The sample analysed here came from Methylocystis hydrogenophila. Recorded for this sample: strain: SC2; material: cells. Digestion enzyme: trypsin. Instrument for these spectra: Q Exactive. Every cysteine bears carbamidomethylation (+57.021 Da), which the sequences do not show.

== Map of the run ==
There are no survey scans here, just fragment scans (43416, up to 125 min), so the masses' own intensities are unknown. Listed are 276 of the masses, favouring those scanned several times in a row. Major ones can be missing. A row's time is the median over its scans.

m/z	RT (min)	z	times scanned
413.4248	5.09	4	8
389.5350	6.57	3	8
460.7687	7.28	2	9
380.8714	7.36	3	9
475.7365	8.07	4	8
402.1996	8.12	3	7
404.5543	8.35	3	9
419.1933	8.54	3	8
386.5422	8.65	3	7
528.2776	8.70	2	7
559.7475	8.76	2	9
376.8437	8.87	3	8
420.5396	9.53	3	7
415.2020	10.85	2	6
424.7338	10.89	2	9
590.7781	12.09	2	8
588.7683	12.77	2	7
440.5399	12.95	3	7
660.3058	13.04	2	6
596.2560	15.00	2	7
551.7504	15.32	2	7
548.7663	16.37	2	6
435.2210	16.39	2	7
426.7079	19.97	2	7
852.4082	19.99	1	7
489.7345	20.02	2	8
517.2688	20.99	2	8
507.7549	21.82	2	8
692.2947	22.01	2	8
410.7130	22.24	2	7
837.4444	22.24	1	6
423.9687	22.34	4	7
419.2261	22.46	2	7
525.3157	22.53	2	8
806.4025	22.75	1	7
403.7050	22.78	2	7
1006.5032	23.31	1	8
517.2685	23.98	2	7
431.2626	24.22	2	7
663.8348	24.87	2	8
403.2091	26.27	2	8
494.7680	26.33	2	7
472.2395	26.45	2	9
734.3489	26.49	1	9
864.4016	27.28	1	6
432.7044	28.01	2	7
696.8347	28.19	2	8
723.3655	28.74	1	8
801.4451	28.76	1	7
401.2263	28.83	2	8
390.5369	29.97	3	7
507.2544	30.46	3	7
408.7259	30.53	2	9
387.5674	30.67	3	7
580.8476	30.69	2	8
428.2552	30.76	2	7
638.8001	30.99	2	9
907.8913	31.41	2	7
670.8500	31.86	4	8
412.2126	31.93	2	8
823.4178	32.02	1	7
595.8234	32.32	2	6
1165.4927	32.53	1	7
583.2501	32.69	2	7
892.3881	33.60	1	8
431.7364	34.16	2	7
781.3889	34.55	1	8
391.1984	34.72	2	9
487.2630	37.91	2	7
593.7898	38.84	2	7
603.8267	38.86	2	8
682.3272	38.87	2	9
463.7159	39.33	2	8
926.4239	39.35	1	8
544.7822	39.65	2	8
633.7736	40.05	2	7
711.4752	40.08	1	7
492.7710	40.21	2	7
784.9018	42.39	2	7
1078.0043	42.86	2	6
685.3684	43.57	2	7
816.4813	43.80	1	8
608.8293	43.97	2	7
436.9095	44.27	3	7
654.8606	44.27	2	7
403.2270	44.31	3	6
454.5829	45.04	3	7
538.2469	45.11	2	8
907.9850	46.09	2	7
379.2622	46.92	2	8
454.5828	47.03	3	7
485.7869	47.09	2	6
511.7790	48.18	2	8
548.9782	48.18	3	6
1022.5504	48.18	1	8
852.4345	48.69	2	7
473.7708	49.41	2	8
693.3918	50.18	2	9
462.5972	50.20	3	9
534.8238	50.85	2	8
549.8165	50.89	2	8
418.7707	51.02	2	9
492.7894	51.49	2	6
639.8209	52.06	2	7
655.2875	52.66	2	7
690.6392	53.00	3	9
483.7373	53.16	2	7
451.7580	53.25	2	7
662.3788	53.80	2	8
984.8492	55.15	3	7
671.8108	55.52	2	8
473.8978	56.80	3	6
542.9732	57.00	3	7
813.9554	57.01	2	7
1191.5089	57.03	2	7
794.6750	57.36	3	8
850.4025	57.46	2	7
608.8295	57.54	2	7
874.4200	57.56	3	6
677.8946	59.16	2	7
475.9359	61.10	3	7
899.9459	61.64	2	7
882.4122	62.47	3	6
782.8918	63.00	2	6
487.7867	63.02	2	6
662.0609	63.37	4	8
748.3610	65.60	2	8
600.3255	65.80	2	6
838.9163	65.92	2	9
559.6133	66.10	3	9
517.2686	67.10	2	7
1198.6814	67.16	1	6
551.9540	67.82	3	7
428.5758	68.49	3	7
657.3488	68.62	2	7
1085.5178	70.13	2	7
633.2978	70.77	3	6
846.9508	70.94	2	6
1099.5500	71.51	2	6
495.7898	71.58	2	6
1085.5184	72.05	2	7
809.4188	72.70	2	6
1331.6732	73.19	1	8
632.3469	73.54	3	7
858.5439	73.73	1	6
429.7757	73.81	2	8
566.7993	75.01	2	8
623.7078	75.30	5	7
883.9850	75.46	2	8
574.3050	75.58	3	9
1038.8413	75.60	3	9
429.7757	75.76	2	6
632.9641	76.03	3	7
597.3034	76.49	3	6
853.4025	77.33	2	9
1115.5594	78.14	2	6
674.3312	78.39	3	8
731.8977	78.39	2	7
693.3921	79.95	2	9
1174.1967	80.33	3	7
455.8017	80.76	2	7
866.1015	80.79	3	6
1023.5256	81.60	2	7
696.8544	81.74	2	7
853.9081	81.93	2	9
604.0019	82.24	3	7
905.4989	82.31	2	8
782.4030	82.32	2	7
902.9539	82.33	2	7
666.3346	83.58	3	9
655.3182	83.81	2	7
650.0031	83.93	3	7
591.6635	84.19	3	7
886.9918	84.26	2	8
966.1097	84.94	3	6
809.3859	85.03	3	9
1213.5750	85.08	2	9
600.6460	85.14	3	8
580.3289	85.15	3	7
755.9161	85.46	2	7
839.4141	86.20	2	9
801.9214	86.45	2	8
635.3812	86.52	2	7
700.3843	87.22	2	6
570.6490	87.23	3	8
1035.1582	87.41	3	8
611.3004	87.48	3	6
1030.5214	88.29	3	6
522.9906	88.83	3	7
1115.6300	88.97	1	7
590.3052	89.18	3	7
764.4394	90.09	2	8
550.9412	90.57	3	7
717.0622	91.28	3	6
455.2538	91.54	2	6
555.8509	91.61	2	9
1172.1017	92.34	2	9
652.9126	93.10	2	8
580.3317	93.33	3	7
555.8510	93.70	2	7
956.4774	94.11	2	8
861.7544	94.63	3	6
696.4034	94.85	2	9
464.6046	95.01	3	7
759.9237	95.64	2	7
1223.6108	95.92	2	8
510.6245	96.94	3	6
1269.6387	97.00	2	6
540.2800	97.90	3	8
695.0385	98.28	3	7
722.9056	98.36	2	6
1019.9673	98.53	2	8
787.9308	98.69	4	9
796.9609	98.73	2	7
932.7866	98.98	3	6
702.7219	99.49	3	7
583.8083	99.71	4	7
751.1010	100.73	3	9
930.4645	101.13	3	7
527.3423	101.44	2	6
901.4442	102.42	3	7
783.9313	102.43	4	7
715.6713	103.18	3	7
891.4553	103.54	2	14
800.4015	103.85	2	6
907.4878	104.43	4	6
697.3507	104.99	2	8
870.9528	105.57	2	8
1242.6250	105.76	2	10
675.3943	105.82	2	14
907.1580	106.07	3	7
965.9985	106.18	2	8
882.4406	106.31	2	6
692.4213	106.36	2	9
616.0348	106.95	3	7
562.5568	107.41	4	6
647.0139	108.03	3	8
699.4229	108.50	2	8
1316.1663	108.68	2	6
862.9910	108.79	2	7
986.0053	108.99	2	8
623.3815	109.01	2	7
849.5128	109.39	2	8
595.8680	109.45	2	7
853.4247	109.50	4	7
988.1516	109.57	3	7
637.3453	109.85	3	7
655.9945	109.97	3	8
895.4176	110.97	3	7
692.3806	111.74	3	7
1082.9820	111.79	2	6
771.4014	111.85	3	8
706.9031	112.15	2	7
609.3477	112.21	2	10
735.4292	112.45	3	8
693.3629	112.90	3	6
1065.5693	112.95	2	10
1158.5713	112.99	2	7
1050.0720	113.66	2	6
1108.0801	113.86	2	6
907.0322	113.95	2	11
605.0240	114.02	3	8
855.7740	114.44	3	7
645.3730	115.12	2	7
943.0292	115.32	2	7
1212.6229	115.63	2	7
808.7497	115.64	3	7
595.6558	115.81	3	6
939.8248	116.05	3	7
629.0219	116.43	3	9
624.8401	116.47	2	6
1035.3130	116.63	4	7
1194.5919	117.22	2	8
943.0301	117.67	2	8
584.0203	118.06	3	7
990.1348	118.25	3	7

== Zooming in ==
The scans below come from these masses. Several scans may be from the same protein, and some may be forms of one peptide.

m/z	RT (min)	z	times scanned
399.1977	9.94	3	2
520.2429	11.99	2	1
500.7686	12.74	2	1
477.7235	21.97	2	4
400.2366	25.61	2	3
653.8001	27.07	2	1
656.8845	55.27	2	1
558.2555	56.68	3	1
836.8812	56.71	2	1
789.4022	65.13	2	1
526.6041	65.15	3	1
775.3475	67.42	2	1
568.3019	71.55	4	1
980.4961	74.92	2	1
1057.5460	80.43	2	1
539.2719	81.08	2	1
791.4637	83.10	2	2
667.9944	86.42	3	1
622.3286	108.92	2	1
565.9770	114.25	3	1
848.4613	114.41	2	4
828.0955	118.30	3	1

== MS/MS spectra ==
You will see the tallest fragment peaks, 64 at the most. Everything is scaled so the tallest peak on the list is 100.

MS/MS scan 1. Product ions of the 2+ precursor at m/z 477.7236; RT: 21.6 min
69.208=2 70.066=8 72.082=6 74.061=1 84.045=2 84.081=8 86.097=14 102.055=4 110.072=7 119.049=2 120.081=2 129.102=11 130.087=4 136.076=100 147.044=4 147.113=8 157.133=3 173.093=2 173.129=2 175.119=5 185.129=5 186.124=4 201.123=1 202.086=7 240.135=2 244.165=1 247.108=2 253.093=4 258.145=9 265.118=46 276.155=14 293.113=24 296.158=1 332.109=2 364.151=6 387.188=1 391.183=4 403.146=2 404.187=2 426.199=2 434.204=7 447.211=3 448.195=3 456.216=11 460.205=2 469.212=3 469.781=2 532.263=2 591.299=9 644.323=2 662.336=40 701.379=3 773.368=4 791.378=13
Ions assigned: y1 +K = 147.113; y2 +E = 276.155; y3 +D = 391.183; y5 +LS = 591.299; y6 +A = 662.336; y7 +E = 791.378; b2 +YE = 293.113; b3 +A = 364.151; y1-H2O = 129.102; y1-NH3 = 130.087; y2-H2O = 258.145; y4-H2O = 460.205; y6-H2O = 644.323; y7-H2O = 773.368; y7-H2O++ = 387.188; a2 = 265.118; p-NH3++ = 469.212; int(AL-CO) = 157.133; int(LS-CO) = 173.129; int(AL) = 185.129; int(LS) = 201.123; int(SDE) = 332.109; immonium E-H2O = 84.045; immonium K-NH3 = 84.081; immonium L/I = 86.097; immonium E = 102.055; immonium Y = 136.076
Ranked matches:
1. YEALSDEK	99%

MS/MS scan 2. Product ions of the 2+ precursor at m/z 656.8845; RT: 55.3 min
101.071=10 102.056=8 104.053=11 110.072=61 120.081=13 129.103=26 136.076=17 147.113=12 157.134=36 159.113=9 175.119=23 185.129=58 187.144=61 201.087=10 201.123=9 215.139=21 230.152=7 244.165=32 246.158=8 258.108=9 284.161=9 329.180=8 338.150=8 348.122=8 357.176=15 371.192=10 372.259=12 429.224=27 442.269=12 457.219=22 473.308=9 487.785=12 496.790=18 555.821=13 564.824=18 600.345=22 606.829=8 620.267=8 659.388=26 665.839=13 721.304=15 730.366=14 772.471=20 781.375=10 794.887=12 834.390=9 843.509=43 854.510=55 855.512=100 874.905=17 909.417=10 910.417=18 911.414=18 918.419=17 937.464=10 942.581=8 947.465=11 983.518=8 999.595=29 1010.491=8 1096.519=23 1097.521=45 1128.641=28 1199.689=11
Ions assigned: y1 +K = 147.113; y2 +P = 244.165; y3 +K = 372.259; y4 +T = 473.308; y5 +W = 659.388; y6 +L = 772.471; y7 +A = 843.509; y8 +V = 942.581; y9 +G = 999.595; y10 +E = 1128.641; y10++ = 564.824; y11 +A = 1199.689; y11++ = 600.345; b2 +IA = 185.129; b4 +EG = 371.192; y1-H2O = 129.103; y10-H2O++ = 555.821; a2 = 157.134; int(AEG) = 258.108; int(AEGV) = 357.176; immonium E = 102.056
Ranked matches:
1. IAEGVALWTKPK	99%

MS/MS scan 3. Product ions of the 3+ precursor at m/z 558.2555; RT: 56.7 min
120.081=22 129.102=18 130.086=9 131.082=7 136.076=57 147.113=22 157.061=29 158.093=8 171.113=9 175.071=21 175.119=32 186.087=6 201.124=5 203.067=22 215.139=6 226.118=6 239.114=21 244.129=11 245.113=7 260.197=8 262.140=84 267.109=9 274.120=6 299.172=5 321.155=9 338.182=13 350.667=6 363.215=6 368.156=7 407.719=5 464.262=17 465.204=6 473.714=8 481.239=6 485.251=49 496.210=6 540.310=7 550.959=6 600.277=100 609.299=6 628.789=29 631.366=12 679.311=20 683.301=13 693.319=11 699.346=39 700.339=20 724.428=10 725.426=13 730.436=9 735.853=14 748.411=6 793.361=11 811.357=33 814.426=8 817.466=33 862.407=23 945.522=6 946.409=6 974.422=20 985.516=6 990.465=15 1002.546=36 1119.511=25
Ions assigned: y1 +R = 175.119; y2 +Y = 338.182; y3 +F = 485.251; y4 +D = 600.277; y5 +V = 699.346; y6 +Y = 862.407; y7 +Q = 990.465; y8 +E = 1119.511; y9++ +H = 628.789; y10++ +T = 679.311; y11++ +I = 735.853; y12++ +D = 793.361; b2 +SD = 203.067; b6 = 683.301; b7 +Q = 811.357; b8 +Y = 974.422; y1-NH3 = 158.093; y2-NH3 = 321.155; a2 = 175.071; int(IT) = 215.139; int(TH) = 239.114; int(HE) = 267.109; int(THE) = 368.156; int(ITHE) = 481.239; immonium F = 120.081; immonium Y = 136.076
Ranked matches:
1. SDITHEQYVDFYR	99%

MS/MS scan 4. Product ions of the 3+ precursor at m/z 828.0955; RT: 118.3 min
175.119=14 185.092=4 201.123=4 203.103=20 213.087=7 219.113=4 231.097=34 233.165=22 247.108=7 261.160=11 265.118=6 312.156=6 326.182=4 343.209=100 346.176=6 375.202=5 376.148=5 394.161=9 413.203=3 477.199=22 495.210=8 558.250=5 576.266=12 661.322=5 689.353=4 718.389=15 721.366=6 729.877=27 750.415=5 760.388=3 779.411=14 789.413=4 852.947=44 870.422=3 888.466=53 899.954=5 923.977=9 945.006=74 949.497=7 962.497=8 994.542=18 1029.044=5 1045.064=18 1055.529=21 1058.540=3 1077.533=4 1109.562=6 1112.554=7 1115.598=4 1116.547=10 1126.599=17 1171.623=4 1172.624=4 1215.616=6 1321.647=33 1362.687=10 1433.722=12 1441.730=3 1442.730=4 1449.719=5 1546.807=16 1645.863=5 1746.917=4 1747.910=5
Ions assigned: y1 +R = 175.119; y3 +PA = 343.209; y6 +LFD = 718.389; y9 +PFD = 1077.533; y13++ = 729.877; y14++ +V = 779.411; y15++ +F = 852.947; y16++ +A = 888.466; y17++ +L = 945.006; y18++ +V = 994.542; y19++ +T = 1045.064; y20++ +Y = 1126.599; b2 +TE = 231.097; b3 +Y = 394.161; b4 +T = 495.210; y3-NH3 = 326.182; y13-NH3 = 1441.730; y13-NH3++ = 721.366; b2-H2O = 213.087; b3-H2O = 376.148; b4-H2O = 477.199; b5-H2O = 576.266; b6-H2O = 689.353; b7-H2O = 760.388; a2 = 203.103; int(TV) = 201.123; int(AF) = 219.113; int(YT-H2O) = 247.108; int(YT) = 265.118; y13-NH3 isotope = 1442.730
Ranked matches:
1. TEYTVLAFVPGARPFDLFDPAR	99%
Further peaks fit a co-eluting peptide: FLNPDVFTTKPDFPDYLLADR, charge 3, m/z 828.75; its peaks: b2 = 261.160; b3 = 375.202; y6 = 750.415; y8 = 962.497; y9 = 1109.562; y11 = 1321.647

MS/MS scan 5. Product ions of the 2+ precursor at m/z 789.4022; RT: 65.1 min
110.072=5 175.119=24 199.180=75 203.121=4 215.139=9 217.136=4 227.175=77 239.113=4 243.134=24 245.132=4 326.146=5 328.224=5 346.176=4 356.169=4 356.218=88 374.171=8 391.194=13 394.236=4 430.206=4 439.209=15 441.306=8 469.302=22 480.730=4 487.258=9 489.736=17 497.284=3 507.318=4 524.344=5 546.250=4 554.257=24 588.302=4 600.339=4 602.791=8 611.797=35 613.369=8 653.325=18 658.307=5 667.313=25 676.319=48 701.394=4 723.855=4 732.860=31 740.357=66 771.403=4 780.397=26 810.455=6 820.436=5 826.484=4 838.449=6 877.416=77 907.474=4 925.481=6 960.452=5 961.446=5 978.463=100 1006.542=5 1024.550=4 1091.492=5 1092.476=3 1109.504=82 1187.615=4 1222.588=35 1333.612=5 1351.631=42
Ions assigned: y1 +R = 175.119; y3 +SE = 391.194; y4 +Y = 554.257; y5 +V = 653.325; y6 +S = 740.357; y7 +H = 877.416; y7++ = 439.209; y8 +T = 978.463; y8++ = 489.736; y9 +M = 1109.504; y10 +L = 1222.588; y10++ = 611.797; y11 +E = 1351.631; y11++ = 676.319; y12++ +L = 732.860; b2 +LL = 227.175; b3 +E = 356.218; b4 +L = 469.302; b5 +M = 600.339; b6 +T = 701.394; b7 +H = 838.449; b8 +S = 925.481; b9 +V = 1024.550; b10 +Y = 1187.615; y3-NH3 = 374.171; y7-H2O++ = 430.206; y8-H2O = 960.452; y8-NH3 = 961.446; y8-H2O++ = 480.730; y9-H2O = 1091.492; y9-NH3 = 1092.476; y9-H2O++ = 546.250; y10-H2O++ = 602.791; y11-H2O = 1333.612; y11-H2O++ = 667.313; y12-H2O++ = 723.855; b7-H2O = 820.436; b8-H2O = 907.474; b9-H2O = 1006.542; a2 = 199.180; a3 = 328.224; a4 = 441.306; a7 = 810.455; p-H2O++ = 780.397; int(LE-CO) = 215.139; int(LM-CO) = 217.136; int(TH) = 239.113; int(LE) = 243.134; int(LM) = 245.132; int(THS) = 326.146; int(LELM) = 487.258; immonium H = 110.072
Ranked matches:
1. LLELMTHSVYSER	99%

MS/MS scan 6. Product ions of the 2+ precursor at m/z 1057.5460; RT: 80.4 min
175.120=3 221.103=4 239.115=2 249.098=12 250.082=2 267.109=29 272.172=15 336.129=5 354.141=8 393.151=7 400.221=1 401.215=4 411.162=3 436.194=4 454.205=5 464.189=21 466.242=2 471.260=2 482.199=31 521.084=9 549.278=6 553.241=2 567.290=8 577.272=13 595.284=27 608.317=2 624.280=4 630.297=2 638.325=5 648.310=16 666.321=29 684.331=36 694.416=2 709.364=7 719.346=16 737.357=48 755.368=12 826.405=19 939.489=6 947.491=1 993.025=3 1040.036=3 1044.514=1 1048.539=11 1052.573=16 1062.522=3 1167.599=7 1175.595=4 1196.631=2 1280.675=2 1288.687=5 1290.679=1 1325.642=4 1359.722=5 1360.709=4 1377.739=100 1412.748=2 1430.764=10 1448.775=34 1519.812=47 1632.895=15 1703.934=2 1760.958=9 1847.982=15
Ions assigned: y1 +R = 175.120; y2 +P = 272.172; y3 +E = 401.215; y6 +PGE = 684.331; y7 +A = 755.368; y8 +A = 826.405; y9 +I = 939.489; y10 +L = 1052.573; y11 +D = 1167.599; y12 +I = 1280.675; y13 +P = 1377.739; y14 +A = 1448.775; y15 +A = 1519.812; y16 +I = 1632.895; y17 +A = 1703.934; y18 +G = 1760.958; y19 +S = 1847.982; y20++ +H = 993.025; b2 +EH = 267.109; b3 +S = 354.141; b4 +G = 411.162; b5 +A = 482.199; b6 +I = 595.284; b7 +A = 666.321; b8 +A = 737.357; b10 +PI = 947.491; b11 +D = 1062.522; b12 +L = 1175.595; b13 +I = 1288.687; b14 +A = 1359.722; b15 +A = 1430.764; y13-NH3 = 1360.709; b2-H2O = 249.098; b3-H2O = 336.129; b4-H2O = 393.151; b5-H2O = 464.189; b6-H2O = 577.272; b7-H2O = 648.310; b8-H2O = 719.346; b11-H2O = 1044.514; b15-H2O = 1412.748; a2 = 239.115; a5 = 454.205; a6 = 567.290; a7 = 638.325; a8 = 709.364; p-H2O++ = 1048.539
Ranked matches:
1. EHSGAIAAPIDLIAAPGEEPR	99%

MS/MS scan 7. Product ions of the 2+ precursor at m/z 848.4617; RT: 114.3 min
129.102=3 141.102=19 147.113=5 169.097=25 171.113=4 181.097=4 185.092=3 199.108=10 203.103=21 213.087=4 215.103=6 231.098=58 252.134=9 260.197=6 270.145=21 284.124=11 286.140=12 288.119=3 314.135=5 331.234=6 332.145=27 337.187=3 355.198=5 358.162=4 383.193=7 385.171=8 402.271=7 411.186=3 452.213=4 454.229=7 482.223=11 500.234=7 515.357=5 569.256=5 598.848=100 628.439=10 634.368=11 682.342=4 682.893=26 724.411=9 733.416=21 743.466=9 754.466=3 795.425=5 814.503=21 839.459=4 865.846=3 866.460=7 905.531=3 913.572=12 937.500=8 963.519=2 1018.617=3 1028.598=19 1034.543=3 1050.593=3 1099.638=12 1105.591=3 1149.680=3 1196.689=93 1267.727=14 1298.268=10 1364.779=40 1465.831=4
Ions assigned: y1 +K = 147.113; y2 +L = 260.197; y3 +A = 331.234; y4 +A = 402.271; y5 +L = 515.357; y6 +L = 628.439; y7 +D = 743.466; y8 +A = 814.503; y9 +V = 913.572; y10 +D = 1028.598; y11 +A = 1099.638; y12 +P = 1196.689; y12++ = 598.848; y14 +AP = 1364.779; y14++ = 682.893; y15 +T = 1465.831; y15++ = 733.416; b2 +TE = 231.098; b3 +T = 332.145; b5 +AP = 500.234; y1-H2O = 129.102; y15-H2O++ = 724.411; b2-H2O = 213.087; b3-H2O = 314.135; b4-H2O = 385.171; b5-H2O = 482.223; a2 = 203.103; p-H2O++ = 839.459; int(AP-CO) = 141.102; int(AP) = 169.097; int(VA) = 171.113; int(DV) = 215.103; int(TAP-H2O) = 252.134; int(TAP) = 270.145; int(PAD) = 284.124; int(ADV) = 286.140; int(APPA) = 337.187; int(PADV) = 383.193; int(PADVA) = 454.229; int(PADVAD) = 569.256
Ranked matches:
1. TETAPPADVADLLAALK	50%
2. TEATPPADVADLLAALK	25%
3. none of these	25%
These differ by one swap of neighbours.

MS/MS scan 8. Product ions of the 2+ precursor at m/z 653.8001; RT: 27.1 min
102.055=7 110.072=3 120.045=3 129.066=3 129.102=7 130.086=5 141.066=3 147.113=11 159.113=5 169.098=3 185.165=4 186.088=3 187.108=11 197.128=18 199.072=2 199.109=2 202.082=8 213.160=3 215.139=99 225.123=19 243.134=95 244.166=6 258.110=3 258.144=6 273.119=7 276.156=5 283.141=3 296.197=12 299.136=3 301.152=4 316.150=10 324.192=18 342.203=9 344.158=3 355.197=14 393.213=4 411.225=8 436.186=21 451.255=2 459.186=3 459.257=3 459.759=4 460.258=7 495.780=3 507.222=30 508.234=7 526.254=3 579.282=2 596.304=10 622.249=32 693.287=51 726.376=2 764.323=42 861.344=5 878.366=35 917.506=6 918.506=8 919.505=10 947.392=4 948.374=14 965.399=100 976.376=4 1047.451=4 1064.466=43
Ions assigned: y1 +K = 147.113; y2 +E = 276.156; y3 +C = 436.186; y4 +A = 507.222; y5 +D = 622.249; y6 +A = 693.287; y7 +A = 764.323; y8 +N = 878.366; y9 +S = 965.399; y10 +V = 1064.466; b2 +EL = 243.134; b3 +V = 342.203; y1-H2O = 129.102; y1-NH3 = 130.086; y2-H2O = 258.144; y8-NH3 = 861.344; y9-H2O = 947.392; y9-NH3 = 948.374; b2-H2O = 225.123; b3-H2O = 324.192; b4-H2O = 411.225; b5-NH3 = 526.254; b6-H2O = 596.304; a1 = 102.055; a2 = 215.139; int(VS-CO) = 159.113; int(VS-H2O) = 169.098; int(LV-CO) = 185.165; int(NA) = 186.088; int(VS) = 187.108; int(SN) = 202.082; int(LV) = 213.160; int(AAD) = 258.110; int(SNA) = 273.119; int(VSN-H2O) = 283.141; int(VSN) = 301.152; int(SNAA) = 344.158
Ranked matches:
1. ELVSNAADACEK	99%

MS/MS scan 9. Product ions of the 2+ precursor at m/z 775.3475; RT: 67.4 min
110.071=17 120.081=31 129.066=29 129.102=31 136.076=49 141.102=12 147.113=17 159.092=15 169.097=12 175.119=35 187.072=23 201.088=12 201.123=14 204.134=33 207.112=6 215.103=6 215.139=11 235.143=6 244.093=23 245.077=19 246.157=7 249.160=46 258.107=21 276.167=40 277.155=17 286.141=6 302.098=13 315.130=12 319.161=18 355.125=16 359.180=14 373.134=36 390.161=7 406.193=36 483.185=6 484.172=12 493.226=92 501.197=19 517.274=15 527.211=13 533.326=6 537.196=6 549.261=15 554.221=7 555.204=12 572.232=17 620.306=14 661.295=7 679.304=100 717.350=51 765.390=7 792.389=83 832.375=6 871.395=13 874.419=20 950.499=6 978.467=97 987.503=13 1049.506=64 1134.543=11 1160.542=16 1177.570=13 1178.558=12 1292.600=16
Ions assigned: y1 +K = 147.113; y2 +G = 204.134; y3 +D = 319.161; y4 +S = 406.193; y5 +S = 493.226; y6 +W = 679.304; y7 +L = 792.389; y8 +W = 978.467; y9 +A = 1049.506; y10 +Q = 1177.570; y11 +D = 1292.600; b2 +AG = 129.066; b3 +Q[Deamidated] = 258.107; b4 +D = 373.134; b5 +Q = 501.197; b6 +A = 572.232; b8 +WL = 871.395; y1-H2O = 129.102; y6-H2O = 661.295; y10-NH3 = 1160.542; b4-H2O = 355.125; b5-H2O = 483.185; b5-NH3 = 484.172; b6-H2O = 554.221; b6-NH3 = 555.204; int(GQ[Deamidated]) = 187.072; int(DQ) = 244.093; int(Q[Deamidated]D) = 245.077; int(GQ[Deamidated]D) = 302.098; int(DQA) = 315.130; immonium W = 159.092
Ranked matches:
1. AGQ[Deamidated]DQAWLWSSDGK	98%

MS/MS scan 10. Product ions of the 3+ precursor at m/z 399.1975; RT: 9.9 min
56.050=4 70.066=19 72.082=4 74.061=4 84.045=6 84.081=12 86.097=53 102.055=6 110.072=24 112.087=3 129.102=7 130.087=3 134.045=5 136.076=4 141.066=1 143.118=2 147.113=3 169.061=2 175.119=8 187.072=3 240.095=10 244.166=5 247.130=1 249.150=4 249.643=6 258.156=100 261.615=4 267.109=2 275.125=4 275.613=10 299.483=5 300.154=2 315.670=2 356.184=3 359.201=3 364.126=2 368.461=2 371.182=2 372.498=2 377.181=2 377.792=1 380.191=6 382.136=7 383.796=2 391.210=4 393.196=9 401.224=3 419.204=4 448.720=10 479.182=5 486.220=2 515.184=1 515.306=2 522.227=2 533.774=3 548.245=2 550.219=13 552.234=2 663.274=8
Ions assigned: y1 +R = 175.119; y4 +PSR = 515.306; y4++ = 258.156; y5++ +D = 315.670; y6++ +E = 380.191; y7++ +H = 448.720; y7+++ = 299.483; y9++ +GL = 533.774; y9+++ = 356.184; b2 +EG = 187.072; b3 +L = 300.154; y3-NH3 = 401.224; y4-H2O++ = 249.150; y4-NH3++ = 249.643; y6-H2O++ = 371.182; b2-H2O = 169.061; b4-H2O = 419.204; b5-H2O = 548.245; b6-H2O = 663.274; a1 = 102.055; p-H2O+++ = 393.196; int(HE) = 267.109; int(HED-H2O) = 364.126; int(HED) = 382.136; immonium P = 70.066; immonium E-H2O = 84.045; immonium L/I = 86.097; immonium H = 110.072; immonium R-NH3 = 112.087
Ranked matches:
1. EGLHEDPSRR	99%

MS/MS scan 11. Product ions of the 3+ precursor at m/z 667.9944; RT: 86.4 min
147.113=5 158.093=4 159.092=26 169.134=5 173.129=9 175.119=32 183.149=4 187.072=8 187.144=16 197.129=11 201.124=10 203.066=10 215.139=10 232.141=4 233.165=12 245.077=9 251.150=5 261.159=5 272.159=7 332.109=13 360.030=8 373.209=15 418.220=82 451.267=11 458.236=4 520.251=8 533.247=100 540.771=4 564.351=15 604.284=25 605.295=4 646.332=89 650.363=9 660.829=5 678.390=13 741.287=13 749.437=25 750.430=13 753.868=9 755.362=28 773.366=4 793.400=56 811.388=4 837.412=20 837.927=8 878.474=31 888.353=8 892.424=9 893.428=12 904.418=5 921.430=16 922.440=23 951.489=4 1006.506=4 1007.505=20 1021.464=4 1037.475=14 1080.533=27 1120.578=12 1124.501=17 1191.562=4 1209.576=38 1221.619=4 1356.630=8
Ions assigned: -
Ranked matches: not identified

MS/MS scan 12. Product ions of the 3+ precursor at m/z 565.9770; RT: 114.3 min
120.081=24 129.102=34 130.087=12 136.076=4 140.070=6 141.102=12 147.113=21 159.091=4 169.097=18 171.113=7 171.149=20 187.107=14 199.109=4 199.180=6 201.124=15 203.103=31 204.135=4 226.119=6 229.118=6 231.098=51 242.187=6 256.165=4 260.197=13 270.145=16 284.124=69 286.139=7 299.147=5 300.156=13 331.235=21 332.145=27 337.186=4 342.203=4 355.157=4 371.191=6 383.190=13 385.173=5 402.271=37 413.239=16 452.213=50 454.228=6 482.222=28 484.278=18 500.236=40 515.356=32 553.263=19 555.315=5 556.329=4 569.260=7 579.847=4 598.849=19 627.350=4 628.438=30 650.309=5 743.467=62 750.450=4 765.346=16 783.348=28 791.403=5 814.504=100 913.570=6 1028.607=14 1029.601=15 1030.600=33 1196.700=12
Ions assigned: y1 +K = 147.113; y2 +L = 260.197; y3 +A = 331.235; y4 +A = 402.271; y5 +L = 515.356; y6 +L = 628.438; y7 +D = 743.467; y8 +A = 814.504; y9 +V = 913.570; y10 +D = 1028.607; y12 +PA = 1196.700; y12++ = 598.849; b2 +TE = 231.098; b5 +ATP = 500.236; b8 +PAD = 783.348; y1-H2O = 129.102; y1-NH3 = 130.087; y2-H2O = 242.187; b3-H2O = 284.124; b4-H2O = 385.173; b5-H2O = 482.222; b8-H2O = 765.346; a2 = 203.103; int(PA-CO) = 141.102; int(PA) = 169.097; int(VA) = 171.113; int(TP) = 199.109; int(DL-CO) = 201.124; int(DL) = 229.118; int(LAA) = 256.165; int(ATP) = 270.145; int(ADV) = 286.139; int(ADL) = 300.156; int(DLL) = 342.203; int(PADV) = 383.190; int(ADLL) = 413.239; int(PADVA) = 454.228; int(PADVAD) = 569.260
Ranked matches:
1. TEATPPADVADLLAALK	99%

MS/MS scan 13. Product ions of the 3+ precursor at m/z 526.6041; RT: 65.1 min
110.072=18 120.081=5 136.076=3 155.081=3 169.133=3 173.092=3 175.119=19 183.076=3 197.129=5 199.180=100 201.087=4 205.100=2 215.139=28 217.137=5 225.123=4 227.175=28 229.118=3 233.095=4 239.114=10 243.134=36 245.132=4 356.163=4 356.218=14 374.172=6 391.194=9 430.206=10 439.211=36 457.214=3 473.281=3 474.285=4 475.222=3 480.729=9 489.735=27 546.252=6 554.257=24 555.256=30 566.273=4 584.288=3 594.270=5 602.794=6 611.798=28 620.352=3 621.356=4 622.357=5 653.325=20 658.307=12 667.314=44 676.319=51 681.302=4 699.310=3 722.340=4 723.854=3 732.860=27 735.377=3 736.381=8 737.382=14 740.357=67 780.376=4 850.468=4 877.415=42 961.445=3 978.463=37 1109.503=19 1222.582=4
Same neutral mass as scan 5, at another charge and at about the same time. The peaks in common include scan 5's y7++, y8, y8++, y9, y10, y10++, y11++ and y12++.
Ions assigned: y1 +R = 175.119; y3 +SE = 391.194; y4 +Y = 554.257; y5 +V = 653.325; y6 +S = 740.357; y7 +H = 877.415; y7++ = 439.211; y8 +T = 978.463; y8++ = 489.735; y9 +M = 1109.503; y9++ = 555.256; y10 +L = 1222.582; y10++ = 611.798; y11++ +E = 676.319; y12++ +L = 732.860; b2 +LL = 227.175; b3 +E = 356.218; y6-H2O = 722.340; y7-H2O++ = 430.206; y8-NH3 = 961.445; y8-H2O++ = 480.729; y9-H2O++ = 546.252; y10-H2O++ = 602.794; y11-H2O++ = 667.314; y12-H2O++ = 723.854; a2 = 199.180; int(MT-CO) = 205.100; int(LE-CO) = 215.139; int(LM-CO) = 217.137; int(LE-H2O) = 225.123; int(MT) = 233.095; int(TH) = 239.114; int(LE) = 243.134; int(LM) = 245.132; int(ELM-H2O) = 356.163; int(ELM) = 374.172; int(ELMT) = 475.222; immonium H = 110.072; immonium Y = 136.076
Ranked matches:
1. LLELMTHSVYSER	99%

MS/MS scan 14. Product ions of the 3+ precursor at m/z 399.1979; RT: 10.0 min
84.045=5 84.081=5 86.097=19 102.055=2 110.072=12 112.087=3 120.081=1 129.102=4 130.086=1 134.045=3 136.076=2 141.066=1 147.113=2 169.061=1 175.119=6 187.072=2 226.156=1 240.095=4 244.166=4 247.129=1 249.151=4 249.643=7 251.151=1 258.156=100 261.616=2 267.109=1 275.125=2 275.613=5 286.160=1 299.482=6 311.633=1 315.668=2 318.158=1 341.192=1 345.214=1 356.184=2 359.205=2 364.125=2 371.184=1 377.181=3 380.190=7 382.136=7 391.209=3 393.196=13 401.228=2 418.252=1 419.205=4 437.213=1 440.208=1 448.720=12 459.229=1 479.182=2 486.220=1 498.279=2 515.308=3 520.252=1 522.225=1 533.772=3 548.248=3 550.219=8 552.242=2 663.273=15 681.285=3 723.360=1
Same precursor as scan 10 and at about the same time. Recurring here: that scan's y4, y4++, y5++, y6++, y7++, y7+++, y9++ and y9+++.
Ions assigned: y1 +R = 175.119; y3 +SR = 418.252; y4 +P = 515.308; y4++ = 258.156; y5++ +D = 315.668; y6++ +E = 380.190; y7++ +H = 448.720; y7+++ = 299.482; y9++ +GL = 533.772; y9+++ = 356.184; b2 +EG = 187.072; b4 +LH = 437.213; b6 +ED = 681.285; y3-NH3 = 401.228; y4-NH3 = 498.279; y4-H2O++ = 249.151; y4-NH3++ = 249.643; y6-H2O++ = 371.184; y7-NH3++ = 440.208; b2-H2O = 169.061; b4-H2O = 419.205; b5-H2O = 548.248; b6-H2O = 663.273; a1 = 102.055; p-H2O+++ = 393.196; int(LH) = 251.151; int(HE) = 267.109; int(PSR) = 341.192; int(HED-H2O) = 364.125; int(HED) = 382.136; immonium E-H2O = 84.045; immonium L/I = 86.097; immonium H = 110.072; immonium R-NH3 = 112.087
Ranked matches:
1. EGLHEDPSRR	99%

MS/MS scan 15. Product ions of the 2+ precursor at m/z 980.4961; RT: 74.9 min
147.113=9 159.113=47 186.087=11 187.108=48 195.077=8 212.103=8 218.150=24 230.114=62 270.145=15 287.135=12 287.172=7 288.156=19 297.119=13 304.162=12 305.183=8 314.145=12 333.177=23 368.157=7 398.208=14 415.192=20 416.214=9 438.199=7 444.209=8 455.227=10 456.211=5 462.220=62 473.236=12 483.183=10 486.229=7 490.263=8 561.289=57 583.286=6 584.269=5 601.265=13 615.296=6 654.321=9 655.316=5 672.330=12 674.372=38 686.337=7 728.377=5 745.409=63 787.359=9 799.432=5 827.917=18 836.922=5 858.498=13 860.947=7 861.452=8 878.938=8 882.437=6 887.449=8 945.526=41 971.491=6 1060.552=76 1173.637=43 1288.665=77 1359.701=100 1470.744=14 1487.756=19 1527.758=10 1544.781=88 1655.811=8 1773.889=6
Ions assigned: y1 +K = 147.113; y2 +A = 218.150; y3 +D = 333.177; y4 +E = 462.220; y5 +V = 561.289; y6 +L = 674.372; y7 +A = 745.409; y8 +I = 858.498; y9 +S = 945.526; y10 +D = 1060.552; y11 +I = 1173.637; y12 +D = 1288.665; y13 +A = 1359.701; y14 +Q = 1487.756; y15 +G = 1544.781; y16++ +Q = 836.922; y17 +T = 1773.889; y17++ = 887.449; b2 +SV = 187.108; b3 +T = 288.156; b4 +Q = 416.214; b5 +G = 473.236; b7 +QA = 672.330; b8 +D = 787.359; y4-H2O = 444.209; y7-NH3 = 728.377; y14-NH3 = 1470.744; y15-NH3 = 1527.758; y16-NH3 = 1655.811; y16-H2O++ = 827.917; y17-NH3++ = 878.938; b3-H2O = 270.145; b4-H2O = 398.208; b5-H2O = 455.227; b5-NH3 = 456.211; b6-H2O = 583.286; b6-NH3 = 584.269; b7-H2O = 654.321; b9-H2O = 882.437; a2 = 159.113; p-H2O++ = 971.491; int(QG) = 186.087; int(TQ-H2O) = 212.103; int(TQ) = 230.114; int(TQG) = 287.135; int(QGQ) = 314.145; int(TQGQ) = 415.192
Ranked matches:
1. SVTQGQADIDSIALVEDAK	99%

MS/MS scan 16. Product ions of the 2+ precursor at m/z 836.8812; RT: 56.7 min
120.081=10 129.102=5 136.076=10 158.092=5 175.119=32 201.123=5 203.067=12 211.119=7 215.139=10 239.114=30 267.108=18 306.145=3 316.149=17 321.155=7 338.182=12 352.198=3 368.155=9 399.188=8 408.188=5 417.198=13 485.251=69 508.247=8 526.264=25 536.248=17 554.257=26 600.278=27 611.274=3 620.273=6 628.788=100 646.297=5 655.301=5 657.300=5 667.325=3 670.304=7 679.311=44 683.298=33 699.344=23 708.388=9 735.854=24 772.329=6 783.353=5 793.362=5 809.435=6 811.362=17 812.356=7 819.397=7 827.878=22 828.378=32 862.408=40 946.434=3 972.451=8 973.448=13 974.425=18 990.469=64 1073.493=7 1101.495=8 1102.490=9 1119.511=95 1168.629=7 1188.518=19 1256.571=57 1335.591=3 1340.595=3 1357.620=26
The same neutral mass as scan 3, in a different charge state and at about the same time. Shared peaks include that scan's y5, y6, y7, y8, y9++, y10++, y11++ and y12++.
Ions assigned: y1 +R = 175.119; y2 +Y = 338.182; y3 +F = 485.251; y4 +D = 600.278; y5 +V = 699.344; y6 +Y = 862.408; y7 +Q = 990.469; y8 +E = 1119.511; y9 +H = 1256.571; y9++ = 628.788; y10 +T = 1357.620; y10++ = 679.311; y11++ +I = 735.854; y12++ +D = 793.362; b2 +SD = 203.067; b3 +I = 316.149; b4 +T = 417.198; b5 +H = 554.257; b6 +E = 683.298; b7 +Q = 811.362; b8 +Y = 974.425; b9 +V = 1073.493; b10 +D = 1188.518; b11 +F = 1335.591; y1-NH3 = 158.092; y2-NH3 = 321.155; y7-H2O = 972.451; y7-NH3 = 973.448; y8-H2O = 1101.495; y8-NH3 = 1102.490; y9-NH3++ = 620.273; y10-NH3 = 1340.595; y10-H2O++ = 670.304; b4-H2O = 399.188; b5-H2O = 536.248; a5 = 526.264; a6 = 655.301; p-H2O++ = 827.878; p-NH3++ = 828.378; int(TH-CO) = 211.119; int(IT) = 215.139; int(TH) = 239.114; int(HE) = 267.108; int(ITH) = 352.198; int(THE) = 368.155; immonium F = 120.081; immonium Y = 136.076
Ranked matches:
1. SDITHEQYVDFYR	99%

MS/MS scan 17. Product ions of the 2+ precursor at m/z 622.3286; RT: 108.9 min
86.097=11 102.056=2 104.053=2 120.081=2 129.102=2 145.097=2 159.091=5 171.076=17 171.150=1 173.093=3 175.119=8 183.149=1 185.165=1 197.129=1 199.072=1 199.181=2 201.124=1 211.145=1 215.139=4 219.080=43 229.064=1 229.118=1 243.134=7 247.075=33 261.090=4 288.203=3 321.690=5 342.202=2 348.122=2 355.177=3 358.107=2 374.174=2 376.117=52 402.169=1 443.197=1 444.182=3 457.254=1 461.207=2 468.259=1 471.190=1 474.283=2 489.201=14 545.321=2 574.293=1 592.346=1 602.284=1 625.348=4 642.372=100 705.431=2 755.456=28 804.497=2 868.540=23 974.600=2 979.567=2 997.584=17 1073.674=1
Ions assigned: y1 +R = 175.119; y2 +L = 288.203; y3 +W = 474.283; y4 +A = 545.321; y5 +P = 642.372; y5++ = 321.690; y6 +L = 755.456; y7 +L = 868.540; y8 +E = 997.584; b2 +DM = 247.075; b3 +E = 376.117; b4 +L = 489.201; b5 +L = 602.284; y3-NH3 = 457.254; y5-NH3 = 625.348; y8-H2O = 979.567; b2-H2O = 229.064; b3-H2O = 358.107; b4-H2O = 471.190; a2 = 219.080; a3 = 348.122; a4 = 461.207; a5 = 574.293; int(LP-CO) = 183.149; int(LP) = 211.145; int(EL-CO) = 215.139; int(EL) = 243.134; int(ME) = 261.090; int(PAW) = 355.177; int(MEL) = 374.174; int(LPAW) = 468.259; immonium L/I = 86.097; immonium E = 102.056; immonium M = 104.053; immonium W = 159.091
Ranked matches:
1. DMELLPAWLR	99%

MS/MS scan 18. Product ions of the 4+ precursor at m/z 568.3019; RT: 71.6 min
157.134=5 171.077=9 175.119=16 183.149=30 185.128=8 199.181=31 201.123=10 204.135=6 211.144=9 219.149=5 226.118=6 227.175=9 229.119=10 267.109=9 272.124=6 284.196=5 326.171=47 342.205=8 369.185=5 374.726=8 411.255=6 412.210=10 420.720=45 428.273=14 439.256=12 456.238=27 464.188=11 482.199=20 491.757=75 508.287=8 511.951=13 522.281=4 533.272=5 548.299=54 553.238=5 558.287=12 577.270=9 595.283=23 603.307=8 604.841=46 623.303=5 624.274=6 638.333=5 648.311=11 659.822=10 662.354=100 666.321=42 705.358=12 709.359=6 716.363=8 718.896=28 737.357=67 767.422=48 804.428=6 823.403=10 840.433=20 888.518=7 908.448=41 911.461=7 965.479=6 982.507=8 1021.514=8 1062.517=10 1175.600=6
Against scan 6, the neutral mass is about 156.10 Da heavier. Recurring here: scan 6's b2, b5, b6, b7, b8, b11, b12 and y1. Shifted by that mass: scan 6's y2 to 428.273 (y3 here), y6 to 840.433 (y7 here), y7 to 911.461 (y8 here), y8 to 982.507 (y9 here).
Ions assigned: y1 +R = 175.119; y3 +PR = 428.273; y7 = 840.433; y7++ = 420.720; y8 +A = 911.461; y8++ = 456.238; y9 +A = 982.507; y9++ = 491.757; y10++ +I = 548.299; y11++ +L = 604.841; y12++ +D = 662.354; y13++ +I = 718.896; y14++ +P = 767.422; y14+++ = 511.951; b2 +EH = 267.109; b5 +SGA = 482.199; b6 +I = 595.283; b7 +A = 666.321; b8 +A = 737.357; b8++ = 369.185; b11 +PID = 1062.517; b12 +L = 1175.600; y7-NH3 = 823.403; y7-NH3++ = 412.210; y9-NH3 = 965.479; b5-H2O = 464.188; b6-H2O = 577.270; b7-H2O = 648.311; a8 = 709.359; int(AI-CO) = 157.134; int(PI-CO) = 183.149; int(AI) = 185.128; int(LI-CO) = 199.181; int(ID-CO) = 201.123; int(PI) = 211.144; int(APG) = 226.118; int(LI) = 227.175; int(ID) = 229.119; int(PID) = 326.171; int(IDL) = 342.205; int(PIDL) = 439.256
Ranked matches:
1. EHSGAIAAPIDLIAAPGEEPRR	99%

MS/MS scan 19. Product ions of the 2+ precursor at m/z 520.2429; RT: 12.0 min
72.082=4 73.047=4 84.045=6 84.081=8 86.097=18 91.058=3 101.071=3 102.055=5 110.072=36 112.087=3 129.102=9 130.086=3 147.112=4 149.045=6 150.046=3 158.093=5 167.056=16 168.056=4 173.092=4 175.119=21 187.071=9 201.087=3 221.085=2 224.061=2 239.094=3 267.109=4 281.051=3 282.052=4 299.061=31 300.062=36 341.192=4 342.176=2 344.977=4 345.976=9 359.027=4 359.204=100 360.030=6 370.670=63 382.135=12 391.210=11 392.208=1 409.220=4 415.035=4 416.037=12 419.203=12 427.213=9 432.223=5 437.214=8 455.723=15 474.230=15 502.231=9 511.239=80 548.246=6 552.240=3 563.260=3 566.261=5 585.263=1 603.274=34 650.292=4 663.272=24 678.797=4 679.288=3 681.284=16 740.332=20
Relative to scan 10, the neutral mass is about 156.10 Da lighter. The peaks in common include that scan's b2 and y1. Shifted by that mass, divided by the ion's charge: that scan's y4 to 359.204 (y3 here), y7++ to 370.670 (y6++ here), y9++ to 455.723 (y8++ here).
Ions assigned: y1 +R = 175.119; y3 +PS = 359.204; y4 +D = 474.230; y5 +E = 603.274; y6 +H = 740.332; y6++ = 370.670; y7++ +L = 427.213; y8++ +G = 455.723; b2 +EG = 187.071; b4 +LH = 437.214; b5 +E = 566.261; b6 +D = 681.284; y1-NH3 = 158.093; y3-H2O = 341.192; y3-NH3 = 342.176; y5-H2O = 585.263; b4-H2O = 419.203; b5-H2O = 548.246; b6-H2O = 663.272; a1 = 102.055; a4 = 409.220; p-H2O++ = 511.239; int(HE) = 267.109; int(HED) = 382.135; immonium E-H2O = 84.045; immonium L/I = 86.097; immonium H = 110.072; immonium R-NH3 = 112.087
Ranked matches:
1. EGLHEDPSR	99%

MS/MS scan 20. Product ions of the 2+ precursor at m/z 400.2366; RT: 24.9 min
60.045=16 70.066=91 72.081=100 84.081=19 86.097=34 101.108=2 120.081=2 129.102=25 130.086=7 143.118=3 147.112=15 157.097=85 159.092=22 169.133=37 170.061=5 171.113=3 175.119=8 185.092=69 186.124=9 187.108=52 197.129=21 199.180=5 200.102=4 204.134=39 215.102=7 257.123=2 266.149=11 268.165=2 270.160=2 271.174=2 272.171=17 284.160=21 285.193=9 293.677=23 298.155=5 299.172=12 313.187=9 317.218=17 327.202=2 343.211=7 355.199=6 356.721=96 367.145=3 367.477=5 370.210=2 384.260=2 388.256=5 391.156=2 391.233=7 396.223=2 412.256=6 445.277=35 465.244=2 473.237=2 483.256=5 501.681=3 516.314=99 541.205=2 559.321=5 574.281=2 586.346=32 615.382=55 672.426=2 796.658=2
Ions assigned: y1 +K = 147.112; y2 +G = 204.134; y3 +I = 317.218; y4 +A = 388.256; y5 +G = 445.277; y6 +A = 516.314; y7 +V = 615.382; y8++ +P = 356.721; b2 +SP = 185.092; b3 +V = 284.160; b4 +A = 355.199; b6 +GA = 483.256; y1-H2O = 129.102; y1-NH3 = 130.086; y2-H2O = 186.124; y2-NH3 = 187.108; b3-H2O = 266.149; b6-H2O = 465.244; a1 = 60.045; a2 = 157.097; a4 = 327.202; p-H2O++ = 391.233; int(VA-CO) = 143.118; int(PV-CO) = 169.133; int(VA) = 171.113; int(PV) = 197.129; int(AGA) = 200.102; int(PVA) = 268.165; int(VAGA) = 299.172; int(AGAI) = 313.187; int(PVAGA) = 396.223; immonium P = 70.066; immonium V = 72.081; immonium K-NH3 = 84.081; immonium L/I = 86.097; immonium K = 101.108
Ranked matches:
1. SPVAGAIGK	99%

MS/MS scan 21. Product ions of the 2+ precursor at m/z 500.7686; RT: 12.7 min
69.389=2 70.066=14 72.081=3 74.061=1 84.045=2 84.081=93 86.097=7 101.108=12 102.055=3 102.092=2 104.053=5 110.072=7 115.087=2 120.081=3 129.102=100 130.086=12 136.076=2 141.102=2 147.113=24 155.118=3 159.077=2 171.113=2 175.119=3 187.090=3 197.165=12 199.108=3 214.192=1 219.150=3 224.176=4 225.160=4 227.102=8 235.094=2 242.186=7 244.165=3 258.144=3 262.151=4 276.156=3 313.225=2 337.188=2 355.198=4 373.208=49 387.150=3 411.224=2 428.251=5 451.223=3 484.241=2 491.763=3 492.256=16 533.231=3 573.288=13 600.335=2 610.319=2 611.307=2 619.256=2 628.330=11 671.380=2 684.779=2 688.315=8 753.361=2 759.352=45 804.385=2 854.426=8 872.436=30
Ions assigned: y1 +K = 147.113; y2 +E = 276.156; y3 +P = 373.208; y5 +AE = 573.288; y6 +D = 688.315; y7 +A = 759.352; y8 +L = 872.436; b2 +KL = 242.186; b3 +A = 313.225; b4 +D = 428.251; b6 +AE = 628.330; b8 +PE = 854.426; y1-H2O = 129.102; y1-NH3 = 130.086; y2-H2O = 258.144; y3-H2O = 355.198; y4-H2O = 484.241; b2-H2O = 224.176; b2-NH3 = 225.160; b4-NH3 = 411.224; b6-H2O = 610.319; b6-NH3 = 611.307; a1 = 101.108; a2 = 214.192; a6 = 600.335; p-H2O++ = 491.763; p-NH3++ = 492.256; int(EP-CO) = 199.108; int(EP) = 227.102; int(ADAE) = 387.150; immonium P = 70.066; immonium E-H2O = 84.045; immonium K-NH3 = 84.081; immonium L/I = 86.097; immonium E = 102.055
Ranked matches:
1. KLADAEPEK	99%

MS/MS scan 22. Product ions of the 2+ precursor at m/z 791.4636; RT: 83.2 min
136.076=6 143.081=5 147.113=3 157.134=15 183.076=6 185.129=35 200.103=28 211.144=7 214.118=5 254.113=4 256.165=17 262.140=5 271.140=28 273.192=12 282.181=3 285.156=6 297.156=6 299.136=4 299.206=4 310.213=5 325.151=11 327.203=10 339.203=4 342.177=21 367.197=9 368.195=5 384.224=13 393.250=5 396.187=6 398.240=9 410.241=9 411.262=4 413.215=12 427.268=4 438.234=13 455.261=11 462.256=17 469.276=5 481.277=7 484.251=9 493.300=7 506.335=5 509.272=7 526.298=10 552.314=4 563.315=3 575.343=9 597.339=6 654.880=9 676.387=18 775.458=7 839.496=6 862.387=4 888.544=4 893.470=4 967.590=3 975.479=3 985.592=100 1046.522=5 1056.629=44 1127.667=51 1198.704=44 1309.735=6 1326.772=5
Ions assigned: y1 +K = 147.113; y2 +D = 262.140; y4 +SL = 462.256; y5 +I = 575.343; y6 +T = 676.387; y7 +V = 775.458; y8 +L = 888.544; y9 +P = 985.592; y9++ = 493.300; y10 +A = 1056.629; y11 +A = 1127.667; y12 +A = 1198.704; y13 +Q = 1326.772; b2 +LA = 185.129; b3 +A = 256.165; b4 +Q = 384.224; b5 +A = 455.261; b6 +A = 526.298; b7 +A = 597.339; y9-H2O = 967.590; y13-NH3 = 1309.735; y13-H2O++ = 654.880; b4-NH3 = 367.197; b5-NH3 = 438.234; b6-NH3 = 509.272; a2 = 157.134; a5 = 427.268; int(AA) = 143.081; int(AQ) = 200.103; int(PL) = 211.144; int(AAA) = 214.118; int(AAQ) = 271.140; int(APL) = 282.181; int(PLV) = 310.213; int(AAQA) = 342.177; int(PLVT) = 411.262
Ranked matches:
1. LAAQAAAPLVTISLDK	99%

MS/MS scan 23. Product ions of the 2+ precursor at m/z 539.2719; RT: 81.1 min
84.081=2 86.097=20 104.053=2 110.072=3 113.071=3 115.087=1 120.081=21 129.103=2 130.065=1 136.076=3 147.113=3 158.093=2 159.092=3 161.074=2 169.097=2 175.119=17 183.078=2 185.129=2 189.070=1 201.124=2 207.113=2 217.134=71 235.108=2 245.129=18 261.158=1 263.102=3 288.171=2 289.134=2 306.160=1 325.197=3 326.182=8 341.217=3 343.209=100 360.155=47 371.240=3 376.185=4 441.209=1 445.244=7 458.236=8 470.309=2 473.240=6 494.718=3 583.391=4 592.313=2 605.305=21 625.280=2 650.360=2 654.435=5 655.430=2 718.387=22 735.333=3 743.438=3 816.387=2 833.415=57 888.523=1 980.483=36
Relative to scan 4, this peptide measures about 1404.74 Da lighter. Shared peaks include scan 4's y1, y3 and y6.
Ions assigned: y1 +R = 175.119; y3 +PA = 343.209; y4 +D = 458.236; y5 +F = 605.305; y6 +L = 718.387; y7 +D = 833.415; y8 +F = 980.483; b2 +PF = 245.129; b3 +D = 360.155; b4 +L = 473.240; b6 +FD = 735.333; y1-NH3 = 158.093; y3-H2O = 325.197; y3-NH3 = 326.182; y4-NH3 = 441.209; y7-NH3 = 816.387; a2 = 217.134; a4 = 445.244; int(PA) = 169.097; int(FD-CO) = 235.108; int(LF) = 261.158; int(FD) = 263.102; int(FDL) = 376.185; immonium L/I = 86.097; immonium F = 120.081
Ranked matches:
1. PFDLFDPAR	99%

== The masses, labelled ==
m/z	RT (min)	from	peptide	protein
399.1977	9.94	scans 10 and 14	EGLHEDPSRR	htpG
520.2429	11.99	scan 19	EGLHEDPSR	htpG
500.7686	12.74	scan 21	KLADAEPEK	htpG
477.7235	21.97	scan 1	YEALSDEK	htpG
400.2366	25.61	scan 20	SPVAGAIGK	htpG
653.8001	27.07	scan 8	ELVSNAADACEK	htpG
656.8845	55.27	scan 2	IAEGVALWTKPK	htpG
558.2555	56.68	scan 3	SDITHEQYVDFYR	htpG
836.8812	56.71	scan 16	SDITHEQYVDFYR	htpG
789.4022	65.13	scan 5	LLELMTHSVYSER	htpG
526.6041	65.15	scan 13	LLELMTHSVYSER	htpG
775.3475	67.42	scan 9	AGQ[Deamidated]DQAWLWSSDGK	htpG
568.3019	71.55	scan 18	EHSGAIAAPIDLIAAPGEEPRR	htpG
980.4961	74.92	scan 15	SVTQGQADIDSIALVEDAK	a variant or close relative of htpG
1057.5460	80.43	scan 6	EHSGAIAAPIDLIAAPGEEPR	htpG
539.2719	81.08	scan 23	PFDLFDPAR	htpG
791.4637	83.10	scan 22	LAAQAAAPLVTISLDK	htpG
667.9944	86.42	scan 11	unknown	-
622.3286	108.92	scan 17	DMELLPAWLR	htpG
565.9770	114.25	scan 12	TEATPPADVADLLAALK	a variant or close relative of htpG
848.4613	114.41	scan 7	TETAPPADVADLLAALK (only a guess)	-
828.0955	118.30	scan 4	TEYTVLAFVPGARPFDLFDPAR	htpG

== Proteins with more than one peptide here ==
- Scans 1, 2, 3, 4, 5, 6, 8, 9, 10, 12, 13, 14, 15, 16, 17, 18, 19, 20, 21, 22 and 23: 18 peptides of Chaperone protein HtpG (htpG, A0A3G8M6X8, Methylocystis rosea) or of its close relatives.